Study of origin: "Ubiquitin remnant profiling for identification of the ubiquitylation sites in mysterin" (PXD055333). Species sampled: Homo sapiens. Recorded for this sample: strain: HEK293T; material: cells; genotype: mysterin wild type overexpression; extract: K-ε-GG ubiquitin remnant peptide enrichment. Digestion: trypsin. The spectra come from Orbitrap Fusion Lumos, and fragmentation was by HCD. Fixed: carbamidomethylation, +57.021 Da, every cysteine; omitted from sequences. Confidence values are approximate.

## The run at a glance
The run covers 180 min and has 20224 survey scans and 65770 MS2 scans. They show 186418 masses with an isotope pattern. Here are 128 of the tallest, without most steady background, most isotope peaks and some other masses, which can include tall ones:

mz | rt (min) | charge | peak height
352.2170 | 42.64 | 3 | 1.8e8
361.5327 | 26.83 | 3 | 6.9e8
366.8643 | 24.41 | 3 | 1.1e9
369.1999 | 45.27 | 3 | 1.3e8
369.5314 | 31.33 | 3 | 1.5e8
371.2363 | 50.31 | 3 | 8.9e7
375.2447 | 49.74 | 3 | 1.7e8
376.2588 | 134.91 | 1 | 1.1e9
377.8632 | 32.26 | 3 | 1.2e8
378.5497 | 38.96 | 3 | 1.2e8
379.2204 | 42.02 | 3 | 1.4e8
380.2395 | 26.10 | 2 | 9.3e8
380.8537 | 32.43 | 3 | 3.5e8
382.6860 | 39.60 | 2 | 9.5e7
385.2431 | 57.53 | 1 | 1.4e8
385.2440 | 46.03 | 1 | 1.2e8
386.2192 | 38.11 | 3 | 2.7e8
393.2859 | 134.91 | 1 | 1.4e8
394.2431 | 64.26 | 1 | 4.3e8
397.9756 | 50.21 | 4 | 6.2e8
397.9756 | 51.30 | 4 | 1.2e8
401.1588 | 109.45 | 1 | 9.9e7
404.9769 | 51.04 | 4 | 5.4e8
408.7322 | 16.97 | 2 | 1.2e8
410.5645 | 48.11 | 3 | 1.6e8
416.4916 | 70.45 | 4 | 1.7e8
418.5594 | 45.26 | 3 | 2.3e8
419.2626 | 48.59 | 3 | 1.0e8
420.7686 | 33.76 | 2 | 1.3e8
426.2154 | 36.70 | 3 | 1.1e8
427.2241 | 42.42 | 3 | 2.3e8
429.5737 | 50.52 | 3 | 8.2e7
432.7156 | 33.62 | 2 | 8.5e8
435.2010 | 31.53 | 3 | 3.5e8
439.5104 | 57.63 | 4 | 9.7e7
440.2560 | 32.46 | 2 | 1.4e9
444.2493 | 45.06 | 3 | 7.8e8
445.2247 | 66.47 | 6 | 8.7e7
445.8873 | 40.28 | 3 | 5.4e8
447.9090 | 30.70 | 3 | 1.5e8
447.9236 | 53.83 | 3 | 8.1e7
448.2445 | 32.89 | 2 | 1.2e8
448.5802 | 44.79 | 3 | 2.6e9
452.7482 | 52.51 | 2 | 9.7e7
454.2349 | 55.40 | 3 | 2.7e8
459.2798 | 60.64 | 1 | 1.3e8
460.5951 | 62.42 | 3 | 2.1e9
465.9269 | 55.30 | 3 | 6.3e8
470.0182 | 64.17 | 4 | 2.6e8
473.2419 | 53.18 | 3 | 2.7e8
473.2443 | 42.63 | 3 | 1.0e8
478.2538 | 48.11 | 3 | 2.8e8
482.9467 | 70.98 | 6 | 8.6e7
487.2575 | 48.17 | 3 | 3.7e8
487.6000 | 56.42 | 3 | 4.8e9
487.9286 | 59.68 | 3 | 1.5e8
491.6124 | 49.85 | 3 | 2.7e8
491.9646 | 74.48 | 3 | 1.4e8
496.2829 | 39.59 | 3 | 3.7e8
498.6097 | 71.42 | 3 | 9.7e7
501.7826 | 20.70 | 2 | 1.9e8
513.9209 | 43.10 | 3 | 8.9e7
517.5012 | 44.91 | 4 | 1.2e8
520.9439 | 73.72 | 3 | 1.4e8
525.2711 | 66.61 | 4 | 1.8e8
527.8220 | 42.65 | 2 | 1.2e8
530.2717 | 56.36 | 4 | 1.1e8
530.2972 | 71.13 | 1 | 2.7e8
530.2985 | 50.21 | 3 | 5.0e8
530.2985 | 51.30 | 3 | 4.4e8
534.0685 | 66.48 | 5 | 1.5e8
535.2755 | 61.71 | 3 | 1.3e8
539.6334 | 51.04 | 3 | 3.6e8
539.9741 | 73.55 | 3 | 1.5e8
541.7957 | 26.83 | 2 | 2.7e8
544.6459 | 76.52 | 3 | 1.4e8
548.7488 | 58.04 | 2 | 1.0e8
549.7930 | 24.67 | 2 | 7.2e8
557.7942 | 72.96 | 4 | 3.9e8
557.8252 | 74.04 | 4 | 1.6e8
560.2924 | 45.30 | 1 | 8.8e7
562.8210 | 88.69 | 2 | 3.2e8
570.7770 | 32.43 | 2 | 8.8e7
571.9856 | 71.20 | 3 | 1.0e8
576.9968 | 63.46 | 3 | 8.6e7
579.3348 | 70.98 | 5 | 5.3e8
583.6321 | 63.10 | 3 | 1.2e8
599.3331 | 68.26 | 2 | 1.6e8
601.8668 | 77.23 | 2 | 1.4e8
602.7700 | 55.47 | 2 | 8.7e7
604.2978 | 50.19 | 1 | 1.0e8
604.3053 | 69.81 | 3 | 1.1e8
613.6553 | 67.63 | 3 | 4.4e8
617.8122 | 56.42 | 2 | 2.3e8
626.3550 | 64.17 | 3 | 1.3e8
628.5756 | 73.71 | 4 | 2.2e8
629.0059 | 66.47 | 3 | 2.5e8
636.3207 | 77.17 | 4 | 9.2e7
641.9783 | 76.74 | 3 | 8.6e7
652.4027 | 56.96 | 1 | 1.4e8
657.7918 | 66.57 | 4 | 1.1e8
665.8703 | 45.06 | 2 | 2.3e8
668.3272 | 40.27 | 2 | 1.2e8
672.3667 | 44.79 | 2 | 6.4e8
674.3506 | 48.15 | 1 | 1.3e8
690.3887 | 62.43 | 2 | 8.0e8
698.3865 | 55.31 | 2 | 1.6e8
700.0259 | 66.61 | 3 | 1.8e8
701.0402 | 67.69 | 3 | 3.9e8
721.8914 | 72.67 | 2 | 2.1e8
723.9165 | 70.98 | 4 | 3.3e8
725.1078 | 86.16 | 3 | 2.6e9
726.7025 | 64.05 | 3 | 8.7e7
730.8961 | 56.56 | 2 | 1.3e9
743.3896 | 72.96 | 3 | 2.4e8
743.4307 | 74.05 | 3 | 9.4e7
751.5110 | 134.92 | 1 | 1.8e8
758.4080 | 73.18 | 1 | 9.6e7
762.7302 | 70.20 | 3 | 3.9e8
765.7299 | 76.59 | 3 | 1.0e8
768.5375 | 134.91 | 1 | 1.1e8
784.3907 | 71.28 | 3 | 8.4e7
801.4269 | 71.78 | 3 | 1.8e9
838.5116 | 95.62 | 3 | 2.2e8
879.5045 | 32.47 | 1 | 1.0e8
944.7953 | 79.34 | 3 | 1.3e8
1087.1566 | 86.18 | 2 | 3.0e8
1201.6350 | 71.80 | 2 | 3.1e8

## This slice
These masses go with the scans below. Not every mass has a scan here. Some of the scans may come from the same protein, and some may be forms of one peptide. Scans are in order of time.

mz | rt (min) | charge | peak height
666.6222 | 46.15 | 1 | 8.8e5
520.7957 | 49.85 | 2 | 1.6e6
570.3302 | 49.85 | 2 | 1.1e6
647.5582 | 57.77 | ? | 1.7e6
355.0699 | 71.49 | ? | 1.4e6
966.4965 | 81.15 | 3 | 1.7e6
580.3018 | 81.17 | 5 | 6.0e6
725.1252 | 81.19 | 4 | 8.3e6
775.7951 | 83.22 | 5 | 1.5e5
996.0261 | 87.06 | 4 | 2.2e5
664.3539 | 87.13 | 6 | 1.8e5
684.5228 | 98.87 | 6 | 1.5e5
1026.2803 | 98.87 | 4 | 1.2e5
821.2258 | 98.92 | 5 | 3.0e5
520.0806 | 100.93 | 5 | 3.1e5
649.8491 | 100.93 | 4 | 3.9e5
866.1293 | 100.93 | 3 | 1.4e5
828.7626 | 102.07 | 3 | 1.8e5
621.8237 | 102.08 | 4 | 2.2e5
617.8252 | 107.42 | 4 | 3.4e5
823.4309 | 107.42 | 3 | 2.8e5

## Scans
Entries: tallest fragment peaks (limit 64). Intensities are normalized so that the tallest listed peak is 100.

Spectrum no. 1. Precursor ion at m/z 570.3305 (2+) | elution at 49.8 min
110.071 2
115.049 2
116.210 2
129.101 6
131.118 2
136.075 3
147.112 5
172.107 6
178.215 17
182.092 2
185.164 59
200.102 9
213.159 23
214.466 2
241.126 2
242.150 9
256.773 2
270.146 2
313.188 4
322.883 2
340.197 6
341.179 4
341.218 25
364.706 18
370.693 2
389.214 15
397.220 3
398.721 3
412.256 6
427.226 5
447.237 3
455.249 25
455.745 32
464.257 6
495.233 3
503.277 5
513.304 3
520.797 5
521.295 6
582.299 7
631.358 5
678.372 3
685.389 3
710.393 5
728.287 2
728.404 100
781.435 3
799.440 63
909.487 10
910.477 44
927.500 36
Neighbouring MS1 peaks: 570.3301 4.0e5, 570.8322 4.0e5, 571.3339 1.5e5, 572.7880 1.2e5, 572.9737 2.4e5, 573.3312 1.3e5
Possible identities:
  VIQAPK[+114.0429]GGQK: 0.99
Protein: E3 ubiquitin-protein ligase RNF213 (RNF213, Q63HN8)
Ion assignments:
115.049  int. GG
129.101  y1-H2O
147.112  y1
172.107  int. QA-CO
185.164  a2
200.102  int. QA
213.159  b2
242.150  int. IQ
313.188  int. IQA
340.197  int. PK[+114.0429]
341.218  b3
364.706  y6++
389.214  y4
397.220  int. PK[+114.0429]G
412.256  b4
455.745  y8-NH3++
464.257  y8++
520.797  y9++
521.295  y9++ 13C
582.299  int. PK[+114.0429]GGQ
631.358  y5
728.404  y6
799.440  y7
910.477  y8-NH3
927.500  y8

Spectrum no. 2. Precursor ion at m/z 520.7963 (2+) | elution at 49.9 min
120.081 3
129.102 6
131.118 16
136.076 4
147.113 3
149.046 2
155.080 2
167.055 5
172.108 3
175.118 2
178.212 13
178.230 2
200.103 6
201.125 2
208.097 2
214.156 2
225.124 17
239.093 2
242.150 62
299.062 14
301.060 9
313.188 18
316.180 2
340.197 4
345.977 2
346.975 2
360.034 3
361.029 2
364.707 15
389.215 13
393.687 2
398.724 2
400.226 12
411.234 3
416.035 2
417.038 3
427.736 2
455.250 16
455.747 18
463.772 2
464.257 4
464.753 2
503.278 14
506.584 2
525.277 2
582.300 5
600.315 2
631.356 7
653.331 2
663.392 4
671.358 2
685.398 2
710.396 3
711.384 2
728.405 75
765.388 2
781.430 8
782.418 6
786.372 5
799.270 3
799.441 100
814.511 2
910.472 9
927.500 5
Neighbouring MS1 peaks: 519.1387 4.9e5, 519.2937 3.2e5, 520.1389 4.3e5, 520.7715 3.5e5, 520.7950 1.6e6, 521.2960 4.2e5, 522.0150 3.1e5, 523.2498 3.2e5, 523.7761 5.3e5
Relative to scan 1, the neutral mass is about 99.07 Da lighter. The two peak together, so the shorter may have broken off the longer in the ion source. Recurring here: scan 1's y1, y4, y5, y6, y6++, y7, y8 and y8++. Shifted by that mass: that scan's b3 to 242.150 (b2 here), b4 to 313.188 (b3 here).
Possible identities:
  IQAPK[+114.0429]GGQK: 0.99
Protein: E3 ubiquitin-protein ligase RNF213 (RNF213, Q63HN8)
Ion assignments:
129.102  y1-H2O
147.113  y1
172.108  int. QA-CO
200.103  int. QA
214.156  a2
225.124  b2-NH3
242.150  b2
313.188  b3
316.180  y5++
340.197  int. PK[+114.0429]
364.707  y6++
389.215  y4
400.226  y7++
411.234  int. APK[+114.0429]
455.747  y8-NH3++
464.257  y8++
582.300  int. PK[+114.0429]GGQ
631.356  y5
711.384  y6-NH3
728.405  y6
782.418  y7-NH3
799.441  y7
910.472  y8-NH3
927.500  y8

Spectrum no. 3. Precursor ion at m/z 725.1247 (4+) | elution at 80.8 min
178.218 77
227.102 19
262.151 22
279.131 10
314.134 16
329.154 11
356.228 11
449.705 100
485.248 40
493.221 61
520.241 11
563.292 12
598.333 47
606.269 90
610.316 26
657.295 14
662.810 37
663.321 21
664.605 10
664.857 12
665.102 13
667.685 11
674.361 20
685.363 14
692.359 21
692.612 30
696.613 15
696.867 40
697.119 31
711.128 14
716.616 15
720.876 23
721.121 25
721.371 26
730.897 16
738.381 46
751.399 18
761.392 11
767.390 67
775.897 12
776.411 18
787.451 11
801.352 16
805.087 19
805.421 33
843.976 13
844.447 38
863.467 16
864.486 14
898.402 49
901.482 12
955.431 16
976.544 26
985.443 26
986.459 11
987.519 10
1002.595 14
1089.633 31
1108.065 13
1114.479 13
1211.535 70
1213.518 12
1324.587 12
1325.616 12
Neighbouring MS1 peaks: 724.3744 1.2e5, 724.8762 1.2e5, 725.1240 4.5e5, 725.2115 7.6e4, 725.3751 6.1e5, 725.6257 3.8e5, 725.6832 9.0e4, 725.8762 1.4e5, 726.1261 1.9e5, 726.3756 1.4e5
Possible identities:
  GGQK[+114.0429]ISPDTVLHLILPESPGSHEESR: 0.99
Protein: E3 ubiquitin-protein ligase RNF213 (RNF213, Q63HN8)
Ion assignments:
227.102  int. PE
262.151  y2
314.134  int. PDT
329.154  y5++
356.228  int. K[+114.0429]I
449.705  y8++
485.248  b4
493.221  y9++
520.241  y4
563.292  y15+++
598.333  b5
606.269  y11++
657.295  y5
662.810  y12++
664.605  y23++++
664.857  y23++++ 13C
665.102  y23++++ 13C2
667.685  y18+++
674.361  b12++
685.363  b6
696.613  y24++++
696.867  y24++++ 13C
697.119  y24++++ 13C2
720.876  precursor-NH3++++
721.121  precursor-NH3++++ 13C
721.371  precursor-NH3++++ 13C2
730.897  b13++
738.381  y20+++
767.390  y21+++
775.897  y14++
787.451  b14++
801.352  y7
805.087  y22+++
805.421  y22+++ 13C
843.976  b15++
898.402  y8
985.443  y9
1114.479  y10
1211.535  y11

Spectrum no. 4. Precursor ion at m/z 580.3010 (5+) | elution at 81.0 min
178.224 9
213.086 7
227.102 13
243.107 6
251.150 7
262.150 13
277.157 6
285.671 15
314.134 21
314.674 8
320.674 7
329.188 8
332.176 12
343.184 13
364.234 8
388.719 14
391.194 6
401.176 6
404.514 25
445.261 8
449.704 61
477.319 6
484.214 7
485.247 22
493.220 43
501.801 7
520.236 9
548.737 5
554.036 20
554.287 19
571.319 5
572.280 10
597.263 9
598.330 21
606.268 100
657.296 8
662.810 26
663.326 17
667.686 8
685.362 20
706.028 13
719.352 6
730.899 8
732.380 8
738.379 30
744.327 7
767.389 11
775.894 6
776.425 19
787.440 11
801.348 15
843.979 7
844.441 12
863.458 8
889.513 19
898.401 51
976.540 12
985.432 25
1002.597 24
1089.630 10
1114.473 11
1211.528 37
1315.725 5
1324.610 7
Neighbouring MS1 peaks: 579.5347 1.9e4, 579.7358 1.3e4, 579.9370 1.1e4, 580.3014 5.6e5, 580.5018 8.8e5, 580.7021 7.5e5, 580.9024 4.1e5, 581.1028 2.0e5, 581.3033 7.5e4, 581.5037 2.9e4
The same neutral mass as scan 3, at another charge and at about the same time. Recurring here: that scan's y10, y11, y11++, y12++, y14++, y18+++, y20+++ and y21+++.
Possible identities:
  GGQK[+114.0429]ISPDTVLHLILPESPGSHEESR: 0.99
Protein: E3 ubiquitin-protein ligase RNF213 (RNF213, Q63HN8)
Ion assignments:
213.086  int. PD
227.102  int. PE
243.107  b3
251.150  int. LH
262.150  y2
314.134  int. PDT
343.184  b6++
364.234  int. LHL
391.194  y3
401.176  y7++
404.514  y11+++
449.704  y8++
477.319  int. LHLI
484.214  y9-H2O++
485.247  b4
493.220  y9++
520.236  y4
548.737  y10-H2O++
571.319  int. QK[+114.0429]IS
597.263  y11-H2O++
598.330  b5
606.268  y11++
657.296  y5
662.810  y12++
667.686  y18+++
685.362  b6
706.028  y19+++
719.352  y13++
730.899  b13++
738.379  y20+++
744.327  y6
767.389  y21+++
775.894  y14++
787.440  b14++
801.348  y7
843.979  b15++
898.401  y8
985.432  y9
1114.473  y10
1211.528  y11
1324.610  y12

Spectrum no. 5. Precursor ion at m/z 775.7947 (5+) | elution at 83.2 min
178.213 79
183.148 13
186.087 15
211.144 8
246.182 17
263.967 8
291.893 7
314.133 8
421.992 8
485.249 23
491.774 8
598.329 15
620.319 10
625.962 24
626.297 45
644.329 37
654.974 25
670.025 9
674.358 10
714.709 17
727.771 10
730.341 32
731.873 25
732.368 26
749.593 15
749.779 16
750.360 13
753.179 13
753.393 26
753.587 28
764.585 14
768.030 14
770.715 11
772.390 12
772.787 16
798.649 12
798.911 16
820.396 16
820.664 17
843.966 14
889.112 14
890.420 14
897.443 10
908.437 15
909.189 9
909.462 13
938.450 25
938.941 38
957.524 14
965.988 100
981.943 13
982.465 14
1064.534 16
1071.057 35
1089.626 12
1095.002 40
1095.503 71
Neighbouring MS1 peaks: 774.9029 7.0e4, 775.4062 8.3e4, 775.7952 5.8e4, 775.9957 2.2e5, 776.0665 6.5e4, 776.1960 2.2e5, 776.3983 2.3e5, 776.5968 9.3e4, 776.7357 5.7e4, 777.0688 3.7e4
Against scan 3, this peptide measures about 977.47 Da heavier. Shared peaks include scan 3's b4, b5, b12++ and b15++. Moved by the same mass, divided by the ion's charge: that scan's y8++ to 938.450 (y16++ here), y9++ to 981.943 (y17++ here), y11++ to 1095.002 (y19++ here), y15+++ to 889.112 (y23+++ here).
Possible identities:
  GGQK[+114.0429]ISPDTVLHLILPESPGSHEESREYSLEEVK: 0.90
Protein: E3 ubiquitin-protein ligase RNF213 (RNF213, Q63HN8)
Ion assignments:
246.182  y2
314.133  int. PDT
485.249  b4
598.329  b5
620.319  y10++
625.962  y16+++
626.297  y16+++ 13C
654.974  y17+++
674.358  b12++
730.341  y19+++
768.030  y20+++
772.390  precursor-NH3^5
843.966  b15++
889.112  y23+++
897.443  b8
938.450  y16++
981.943  y17++
1095.002  y19++
1095.503  y19++ 13C

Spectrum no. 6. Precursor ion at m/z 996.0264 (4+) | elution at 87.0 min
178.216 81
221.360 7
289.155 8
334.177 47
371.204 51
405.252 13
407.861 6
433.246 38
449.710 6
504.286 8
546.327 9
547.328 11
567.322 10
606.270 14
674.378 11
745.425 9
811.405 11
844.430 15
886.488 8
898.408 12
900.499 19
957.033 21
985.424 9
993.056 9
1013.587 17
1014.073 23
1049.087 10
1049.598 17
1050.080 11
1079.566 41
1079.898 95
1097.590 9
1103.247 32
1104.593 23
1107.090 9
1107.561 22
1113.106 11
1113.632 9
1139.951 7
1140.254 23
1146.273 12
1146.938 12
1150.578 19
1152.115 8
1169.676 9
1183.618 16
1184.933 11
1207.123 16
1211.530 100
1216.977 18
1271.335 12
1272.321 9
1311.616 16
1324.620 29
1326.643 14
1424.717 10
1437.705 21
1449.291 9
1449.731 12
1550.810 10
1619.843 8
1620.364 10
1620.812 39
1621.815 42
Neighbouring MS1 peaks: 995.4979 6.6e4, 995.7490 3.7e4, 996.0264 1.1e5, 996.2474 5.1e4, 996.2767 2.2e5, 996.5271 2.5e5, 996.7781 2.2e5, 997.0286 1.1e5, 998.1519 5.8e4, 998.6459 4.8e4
Possible identities:
  GIYVIQAPK[+114.0429]GGQK[+114.0429]ISPDTVLHLILPESPGSHEESR: 0.35
  another sequence or form: 0.65
Protein: E3 ubiquitin-protein ligase RNF213 (RNF213, Q63HN8), if the peptide is right
Ion assignments:
334.177  b3
405.252  a4
433.246  b4
449.710  y8++
504.286  int. YVIQ
546.327  b5
606.270  y11++
674.378  b6
745.425  b7
844.430  y15++
886.488  b23+++
898.408  y8
985.424  y9
1079.566  y28+++
1079.898  y28+++ 13C
1103.247  y29+++
1150.578  y21++
1183.618  y31+++
1207.123  y22++
1211.530  y11
1324.620  y12
1437.705  y13
1550.810  y14

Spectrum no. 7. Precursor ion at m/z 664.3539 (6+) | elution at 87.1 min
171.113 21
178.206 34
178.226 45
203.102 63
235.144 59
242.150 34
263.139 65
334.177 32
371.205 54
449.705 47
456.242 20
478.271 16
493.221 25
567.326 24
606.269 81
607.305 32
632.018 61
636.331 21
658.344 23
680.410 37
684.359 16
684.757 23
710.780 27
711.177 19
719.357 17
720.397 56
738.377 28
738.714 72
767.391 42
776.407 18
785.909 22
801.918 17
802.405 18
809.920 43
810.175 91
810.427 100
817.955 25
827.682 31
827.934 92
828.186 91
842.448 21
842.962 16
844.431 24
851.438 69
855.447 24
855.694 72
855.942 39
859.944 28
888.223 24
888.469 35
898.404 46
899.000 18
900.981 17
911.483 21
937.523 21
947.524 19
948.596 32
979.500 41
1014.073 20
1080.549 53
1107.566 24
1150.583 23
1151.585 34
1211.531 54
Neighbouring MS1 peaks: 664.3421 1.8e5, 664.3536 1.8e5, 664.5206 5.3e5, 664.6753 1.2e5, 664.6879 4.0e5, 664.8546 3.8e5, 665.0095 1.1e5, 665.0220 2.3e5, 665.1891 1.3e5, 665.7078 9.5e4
Possible identities:
  GIYVIQAPK[+114.0429]GGQK[+114.0429]ISPDTVLHLILPESPGSHEESR: 0.30
  another sequence or form: 0.70
Protein: E3 ubiquitin-protein ligase RNF213 (RNF213, Q63HN8), if the peptide is right
Ion assignments:
171.113  b2
334.177  b3
449.705  y8++
493.221  y9++
606.269  y11++
719.357  y13++
738.377  y20+++
738.714  y20+++ 13C
767.391  y21+++
844.431  y15++
898.404  y8
1150.583  y21++
1211.531  y11

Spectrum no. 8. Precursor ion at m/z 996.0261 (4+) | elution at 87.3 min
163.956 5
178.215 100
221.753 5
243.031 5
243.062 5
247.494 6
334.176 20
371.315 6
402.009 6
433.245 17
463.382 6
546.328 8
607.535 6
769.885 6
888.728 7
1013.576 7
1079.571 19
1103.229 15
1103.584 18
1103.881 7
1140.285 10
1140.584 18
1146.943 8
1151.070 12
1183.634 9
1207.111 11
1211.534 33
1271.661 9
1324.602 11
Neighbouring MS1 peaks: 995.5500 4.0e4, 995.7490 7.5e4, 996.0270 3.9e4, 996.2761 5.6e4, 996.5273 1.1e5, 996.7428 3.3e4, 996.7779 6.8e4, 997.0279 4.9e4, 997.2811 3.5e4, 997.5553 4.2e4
Possible identities:
  GIYVIQAPK[+114.0429]GGQK[+114.0429]ISPDTVLHLILPESPGSHEESR: 0.25
  another sequence or form: 0.75
Protein: E3 ubiquitin-protein ligase RNF213 (RNF213, Q63HN8), if the peptide is right
Ion assignments:
334.176  b3
433.245  b4
546.328  b5
1079.571  y28+++
1103.229  y29+++
1183.634  y31+++
1207.111  y22++
1211.534  y11
1324.602  y12

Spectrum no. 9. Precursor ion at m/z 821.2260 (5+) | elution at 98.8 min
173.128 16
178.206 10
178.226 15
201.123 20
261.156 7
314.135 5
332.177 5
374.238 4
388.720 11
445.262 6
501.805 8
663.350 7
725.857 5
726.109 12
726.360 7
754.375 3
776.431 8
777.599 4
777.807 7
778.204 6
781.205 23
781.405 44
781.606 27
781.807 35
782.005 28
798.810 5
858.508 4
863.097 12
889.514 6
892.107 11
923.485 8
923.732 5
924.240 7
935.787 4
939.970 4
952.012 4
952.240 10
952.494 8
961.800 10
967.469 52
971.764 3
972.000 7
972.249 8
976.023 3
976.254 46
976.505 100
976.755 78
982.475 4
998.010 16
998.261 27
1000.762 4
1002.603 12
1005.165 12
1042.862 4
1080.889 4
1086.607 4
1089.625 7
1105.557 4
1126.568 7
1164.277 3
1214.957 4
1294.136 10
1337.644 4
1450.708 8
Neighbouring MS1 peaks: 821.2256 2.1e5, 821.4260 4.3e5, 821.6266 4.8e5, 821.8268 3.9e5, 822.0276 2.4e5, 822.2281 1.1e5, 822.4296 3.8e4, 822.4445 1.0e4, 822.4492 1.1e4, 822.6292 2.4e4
Possible identities:
  ISPDTVLHLILPESPGSHEESREYSLEEVK[+114.0429]ELLNK: 0.65
  ISPDTVLHLILPESPGSHEESREYSLEEVKELLNK[+114.0429]: 0.25
Positional isomers that this scan does not fully resolve.
Protein: E3 ubiquitin-protein ligase RNF213 (RNF213, Q63HN8)
Ion assignments, assuming the first:
173.128  a2
201.123  b2
261.156  y2
314.135  int. PDT
374.238  y3
663.350  int. PDTVLH
781.205  y33^5
781.405  y12-NH3++
858.508  y6
863.097  y21+++
892.107  y22+++
923.485  y14-H2O++
967.469  y24+++
976.023  y15++
1005.165  y25+++
1042.862  y26+++
1086.607  y8
1089.625  b10
1294.136  y21++
1337.644  y22++
1450.708  y24++

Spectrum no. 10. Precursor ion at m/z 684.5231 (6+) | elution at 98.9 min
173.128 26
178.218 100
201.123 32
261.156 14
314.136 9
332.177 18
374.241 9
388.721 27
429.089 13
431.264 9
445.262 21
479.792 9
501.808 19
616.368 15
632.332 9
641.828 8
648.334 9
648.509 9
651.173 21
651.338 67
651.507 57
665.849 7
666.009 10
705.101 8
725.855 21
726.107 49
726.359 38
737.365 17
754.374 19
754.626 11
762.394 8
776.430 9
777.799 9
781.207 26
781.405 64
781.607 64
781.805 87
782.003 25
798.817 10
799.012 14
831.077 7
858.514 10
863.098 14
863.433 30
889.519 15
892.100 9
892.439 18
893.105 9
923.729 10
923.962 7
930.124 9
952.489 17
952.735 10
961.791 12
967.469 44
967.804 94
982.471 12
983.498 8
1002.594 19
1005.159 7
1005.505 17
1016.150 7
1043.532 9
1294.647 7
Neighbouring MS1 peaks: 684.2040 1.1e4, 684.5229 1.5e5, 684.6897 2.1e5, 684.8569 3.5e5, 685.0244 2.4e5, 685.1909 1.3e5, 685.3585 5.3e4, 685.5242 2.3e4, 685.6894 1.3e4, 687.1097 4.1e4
Possible identities:
  ISPDTVLHLILPESPGSHEESREYSLEEVK[+114.0429]ELLNK: 0.80
  ISPDTVLHLILPESPGSHEESREYSLEEVKELLNK[+114.0429]: 0.05
Positional isomers that this scan does not fully resolve.
Protein: E3 ubiquitin-protein ligase RNF213 (RNF213, Q63HN8)
Ion assignments, assuming the first:
173.128  a2
201.123  b2
261.156  y2
374.241  y3
616.368  y5
651.173  y33^6
651.338  y33^6 13C
651.507  y33^6 13C2
781.405  y12-NH3++
858.514  y6
863.098  y21+++
863.433  y21+++ 13C
892.100  y22+++
892.439  y22+++ 13C
967.469  y24+++
967.804  y24+++ 13C
1005.159  y25+++

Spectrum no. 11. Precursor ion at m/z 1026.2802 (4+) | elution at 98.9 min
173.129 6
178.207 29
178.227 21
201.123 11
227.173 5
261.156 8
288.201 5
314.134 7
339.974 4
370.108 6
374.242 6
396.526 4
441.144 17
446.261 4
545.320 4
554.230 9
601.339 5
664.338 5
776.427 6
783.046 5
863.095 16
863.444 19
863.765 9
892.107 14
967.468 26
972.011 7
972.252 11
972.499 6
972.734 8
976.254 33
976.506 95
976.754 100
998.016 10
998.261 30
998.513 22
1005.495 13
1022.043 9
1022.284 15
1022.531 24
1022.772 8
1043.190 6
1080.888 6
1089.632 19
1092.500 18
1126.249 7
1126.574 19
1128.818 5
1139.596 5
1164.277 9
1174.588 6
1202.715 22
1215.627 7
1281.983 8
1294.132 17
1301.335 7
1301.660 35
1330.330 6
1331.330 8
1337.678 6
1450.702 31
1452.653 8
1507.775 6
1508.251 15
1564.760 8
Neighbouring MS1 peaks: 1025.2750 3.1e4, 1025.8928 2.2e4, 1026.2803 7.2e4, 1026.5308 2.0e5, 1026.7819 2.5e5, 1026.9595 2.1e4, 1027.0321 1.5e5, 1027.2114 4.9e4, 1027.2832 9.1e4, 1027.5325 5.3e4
Possible identities:
  ISPDTVLHLILPESPGSHEESREYSLEEVK[+114.0429]ELLNK: 0.85
  another sequence or form: 0.15
Protein: E3 ubiquitin-protein ligase RNF213 (RNF213, Q63HN8)
Ion assignments:
173.129  a2
201.123  b2
261.156  y2
314.134  int. PDT
374.242  y3
545.320  b10++
863.095  y21+++
892.107  y22+++
967.468  y24+++
976.254  y33++++
976.506  y33++++ 13C
976.754  y33++++ 13C2
998.016  y34++++
998.261  y34++++ 13C
998.513  y34++++ 13C2
1089.632  b10
1126.249  y28+++
1126.574  y28+++ 13C
1202.715  b11
1294.132  y21++
1301.335  y33+++
1330.330  y34+++
1450.702  y24++
1564.760  b28-NH3++

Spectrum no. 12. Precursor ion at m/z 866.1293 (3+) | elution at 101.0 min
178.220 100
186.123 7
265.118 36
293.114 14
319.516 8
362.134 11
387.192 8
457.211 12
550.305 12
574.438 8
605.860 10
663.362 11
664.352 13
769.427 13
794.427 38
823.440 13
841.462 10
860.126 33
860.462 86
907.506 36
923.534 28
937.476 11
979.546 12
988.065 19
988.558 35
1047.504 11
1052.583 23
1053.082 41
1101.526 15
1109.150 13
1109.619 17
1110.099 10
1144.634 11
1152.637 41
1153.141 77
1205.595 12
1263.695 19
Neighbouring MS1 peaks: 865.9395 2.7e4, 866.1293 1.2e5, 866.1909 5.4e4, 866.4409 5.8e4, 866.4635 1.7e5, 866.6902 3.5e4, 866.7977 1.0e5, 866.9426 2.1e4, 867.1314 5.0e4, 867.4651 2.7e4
Possible identities:
  EYSLEEVKELLNK[+114.0429]LMLMSGKK: 0.90
Protein: E3 ubiquitin-protein ligase RNF213 (RNF213, Q63HN8)
Ion assignments:
186.123  int. GK
265.118  a2
293.114  b2
362.134  b3-H2O
550.305  y5
794.427  y7
860.126  precursor-H2O+++
860.462  precursor-NH3+++
907.506  y8
923.534  y15++
979.546  y16-NH3++
988.065  y16++
988.558  y16++ 13C
1052.583  y17++
1053.082  y17++ 13C
1152.637  y19++
1153.141  y19++ 13C
1263.695  y10

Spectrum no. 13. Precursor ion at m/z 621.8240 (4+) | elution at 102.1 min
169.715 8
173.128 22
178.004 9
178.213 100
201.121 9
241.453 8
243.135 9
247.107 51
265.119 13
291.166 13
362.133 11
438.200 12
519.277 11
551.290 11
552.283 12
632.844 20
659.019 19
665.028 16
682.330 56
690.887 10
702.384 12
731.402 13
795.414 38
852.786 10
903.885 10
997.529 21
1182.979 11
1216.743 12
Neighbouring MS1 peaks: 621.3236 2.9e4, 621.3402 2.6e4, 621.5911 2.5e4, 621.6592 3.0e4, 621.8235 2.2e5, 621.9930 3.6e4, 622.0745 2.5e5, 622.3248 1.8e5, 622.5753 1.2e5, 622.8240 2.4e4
Compared with scan 12, this peptide measures about 112.10 Da lighter. Moved by the same mass: scan 12's y5 to 438.200 (y4 here), y7 to 682.330 (y6 here), y8 to 795.414 (y7 here).
Possible identities:
  EYSLEEVKELLNK[+114.0429]LMLM[+15.9949]SGK: 0.85
  another sequence or form: 0.15
Protein: E3 ubiquitin-protein ligase RNF213 (RNF213, Q63HN8)
Ion assignments:
265.119  a2
291.166  y3
362.133  b3-H2O
438.200  y4
519.277  y8++
551.290  y5
632.844  y10++
682.330  y6
702.384  y17+++
731.402  y18+++
795.414  y7

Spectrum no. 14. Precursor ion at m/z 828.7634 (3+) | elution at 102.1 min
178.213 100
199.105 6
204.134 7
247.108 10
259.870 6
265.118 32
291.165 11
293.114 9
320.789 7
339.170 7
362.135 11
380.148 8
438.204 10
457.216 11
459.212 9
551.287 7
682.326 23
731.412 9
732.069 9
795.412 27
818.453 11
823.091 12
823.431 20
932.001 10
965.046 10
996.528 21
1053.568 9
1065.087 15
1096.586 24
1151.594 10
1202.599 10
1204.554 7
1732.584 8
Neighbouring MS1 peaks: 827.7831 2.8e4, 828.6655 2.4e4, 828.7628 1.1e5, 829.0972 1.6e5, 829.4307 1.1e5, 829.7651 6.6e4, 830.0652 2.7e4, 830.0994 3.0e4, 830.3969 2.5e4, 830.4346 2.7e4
Same neutral mass as scan 13, in a different charge state and at about the same time. Recurring here: that scan's y3, y4, y5, y6 and y7.
Possible identities:
  EYSLEEVKELLNK[+114.0429]LMLM[+15.9949]SGK: 0.98
Protein: E3 ubiquitin-protein ligase RNF213 (RNF213, Q63HN8)
Ion assignments:
204.134  y2
265.118  a2
291.165  y3
293.114  b2
362.135  b3-H2O
380.148  b3
438.204  y4
459.212  int. SLEE
551.287  y5
682.326  y6
731.412  y7-CH4SO
795.412  y7
823.091  precursor-NH3+++
823.431  precursor-NH3+++ 13C
932.001  y15++
996.528  y16++
1096.586  y18++
1151.594  y9
1202.599  b10-H2O

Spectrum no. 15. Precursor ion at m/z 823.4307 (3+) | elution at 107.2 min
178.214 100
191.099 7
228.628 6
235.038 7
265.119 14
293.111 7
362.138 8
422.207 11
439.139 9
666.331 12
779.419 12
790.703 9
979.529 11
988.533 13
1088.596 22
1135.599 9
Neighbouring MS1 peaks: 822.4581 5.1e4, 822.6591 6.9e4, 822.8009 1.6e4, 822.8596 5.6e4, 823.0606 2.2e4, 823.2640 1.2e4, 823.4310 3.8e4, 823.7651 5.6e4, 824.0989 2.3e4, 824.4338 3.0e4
Against scan 13, this peptide measures about 16.00 Da lighter. Moved by the same mass: that scan's y4 to 422.207, y6 to 666.331, y7 to 779.419.
Possible identities:
  EYSLEEVKELLNK[+114.0429]LMLMSGK: 0.80
  EYSLEEVK[+114.0429]ELLNKLMLMSGK: 0.05
Positional isomers that this scan does not fully resolve.
Protein: E3 ubiquitin-protein ligase RNF213 (RNF213, Q63HN8)
Ion assignments, assuming the first:
265.119  a2
293.111  b2
362.138  b3-H2O
422.207  y4
666.331  y6
779.419  y7
979.529  y16-H2O++
988.533  y16++
1088.596  y18++
1135.599  y9

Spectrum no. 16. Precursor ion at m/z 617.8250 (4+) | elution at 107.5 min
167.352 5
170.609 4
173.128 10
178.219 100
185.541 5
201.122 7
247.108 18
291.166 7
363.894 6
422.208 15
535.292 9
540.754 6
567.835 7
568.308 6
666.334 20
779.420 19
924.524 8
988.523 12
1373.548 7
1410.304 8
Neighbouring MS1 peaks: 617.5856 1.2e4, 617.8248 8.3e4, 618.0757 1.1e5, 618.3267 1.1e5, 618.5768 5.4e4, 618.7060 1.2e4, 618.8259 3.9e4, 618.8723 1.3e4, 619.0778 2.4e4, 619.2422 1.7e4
Relative to scan 13, this peptide measures about 16.00 Da lighter. Shared peaks include that scan's y3. Moved by the same mass: that scan's y4 to 422.208, y5 to 535.292, y6 to 666.334, y7 to 779.420.
Possible identities:
  EYSLEEVKELLNK[+114.0429]LMLMSGK: 0.70
  EYSLEEVK[+114.0429]ELLNKLMLMSGK: 0.20
Positional isomers that this scan does not fully resolve.
Protein: E3 ubiquitin-protein ligase RNF213 (RNF213, Q63HN8)
Ion assignments, assuming the first:
291.166  y3
422.208  y4
535.292  y5
568.308  y9++
666.334  y6
779.420  y7
988.523  y16++

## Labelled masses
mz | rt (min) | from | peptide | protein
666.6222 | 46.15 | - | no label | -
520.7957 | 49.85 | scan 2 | IQAPK[+114.0429]GGQK | RNF213
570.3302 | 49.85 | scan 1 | VIQAPK[+114.0429]GGQK | RNF213
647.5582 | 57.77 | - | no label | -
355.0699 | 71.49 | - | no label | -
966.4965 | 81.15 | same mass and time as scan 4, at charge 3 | GGQK[+114.0429]ISPDTVLHLILPESPGSHEESR | RNF213
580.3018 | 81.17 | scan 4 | GGQK[+114.0429]ISPDTVLHLILPESPGSHEESR | RNF213
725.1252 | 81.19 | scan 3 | GGQK[+114.0429]ISPDTVLHLILPESPGSHEESR | RNF213
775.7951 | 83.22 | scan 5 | GGQK[+114.0429]ISPDTVLHLILPESPGSHEESREYSLEEVK | RNF213
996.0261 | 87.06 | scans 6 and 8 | GIYVIQAPK[+114.0429]GGQK[+114.0429]ISPDTVLHLILPESPGSHEESR (only a guess) | RNF213, if the peptide is right
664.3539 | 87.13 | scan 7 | GIYVIQAPK[+114.0429]GGQK[+114.0429]ISPDTVLHLILPESPGSHEESR (only a guess) | RNF213, if the peptide is right
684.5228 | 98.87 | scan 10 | ISPDTVLHLILPESPGSHEESREYSLEEVK[+114.0429]ELLNK (site uncertain) | RNF213
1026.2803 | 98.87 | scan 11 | ISPDTVLHLILPESPGSHEESREYSLEEVK[+114.0429]ELLNK | RNF213
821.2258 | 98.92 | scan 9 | ISPDTVLHLILPESPGSHEESREYSLEEVK[+114.0429]ELLNK (site uncertain) | RNF213
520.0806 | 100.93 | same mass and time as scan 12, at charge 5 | EYSLEEVKELLNK[+114.0429]LMLMSGKK | RNF213
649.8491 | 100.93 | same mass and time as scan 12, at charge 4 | EYSLEEVKELLNK[+114.0429]LMLMSGKK | RNF213
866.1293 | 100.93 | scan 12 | EYSLEEVKELLNK[+114.0429]LMLMSGKK | RNF213
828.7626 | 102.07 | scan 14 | EYSLEEVKELLNK[+114.0429]LMLM[+15.9949]SGK | RNF213
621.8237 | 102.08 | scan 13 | EYSLEEVKELLNK[+114.0429]LMLM[+15.9949]SGK | RNF213
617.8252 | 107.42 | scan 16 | EYSLEEVKELLNK[+114.0429]LMLMSGK (site uncertain) | RNF213
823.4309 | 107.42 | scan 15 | EYSLEEVKELLNK[+114.0429]LMLMSGK (site uncertain) | RNF213

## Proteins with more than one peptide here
- Scans 1, 2, 3, 4, 5, 9, 10, 11, 12, 13, 14, 15 and 16: 7 peptides of E3 ubiquitin-protein ligase RNF213 (RNF213, Q63HN8). These scans cover residues 1547-1599 of its 5207 residues. Scans 6, 7 and 8 may belong here too.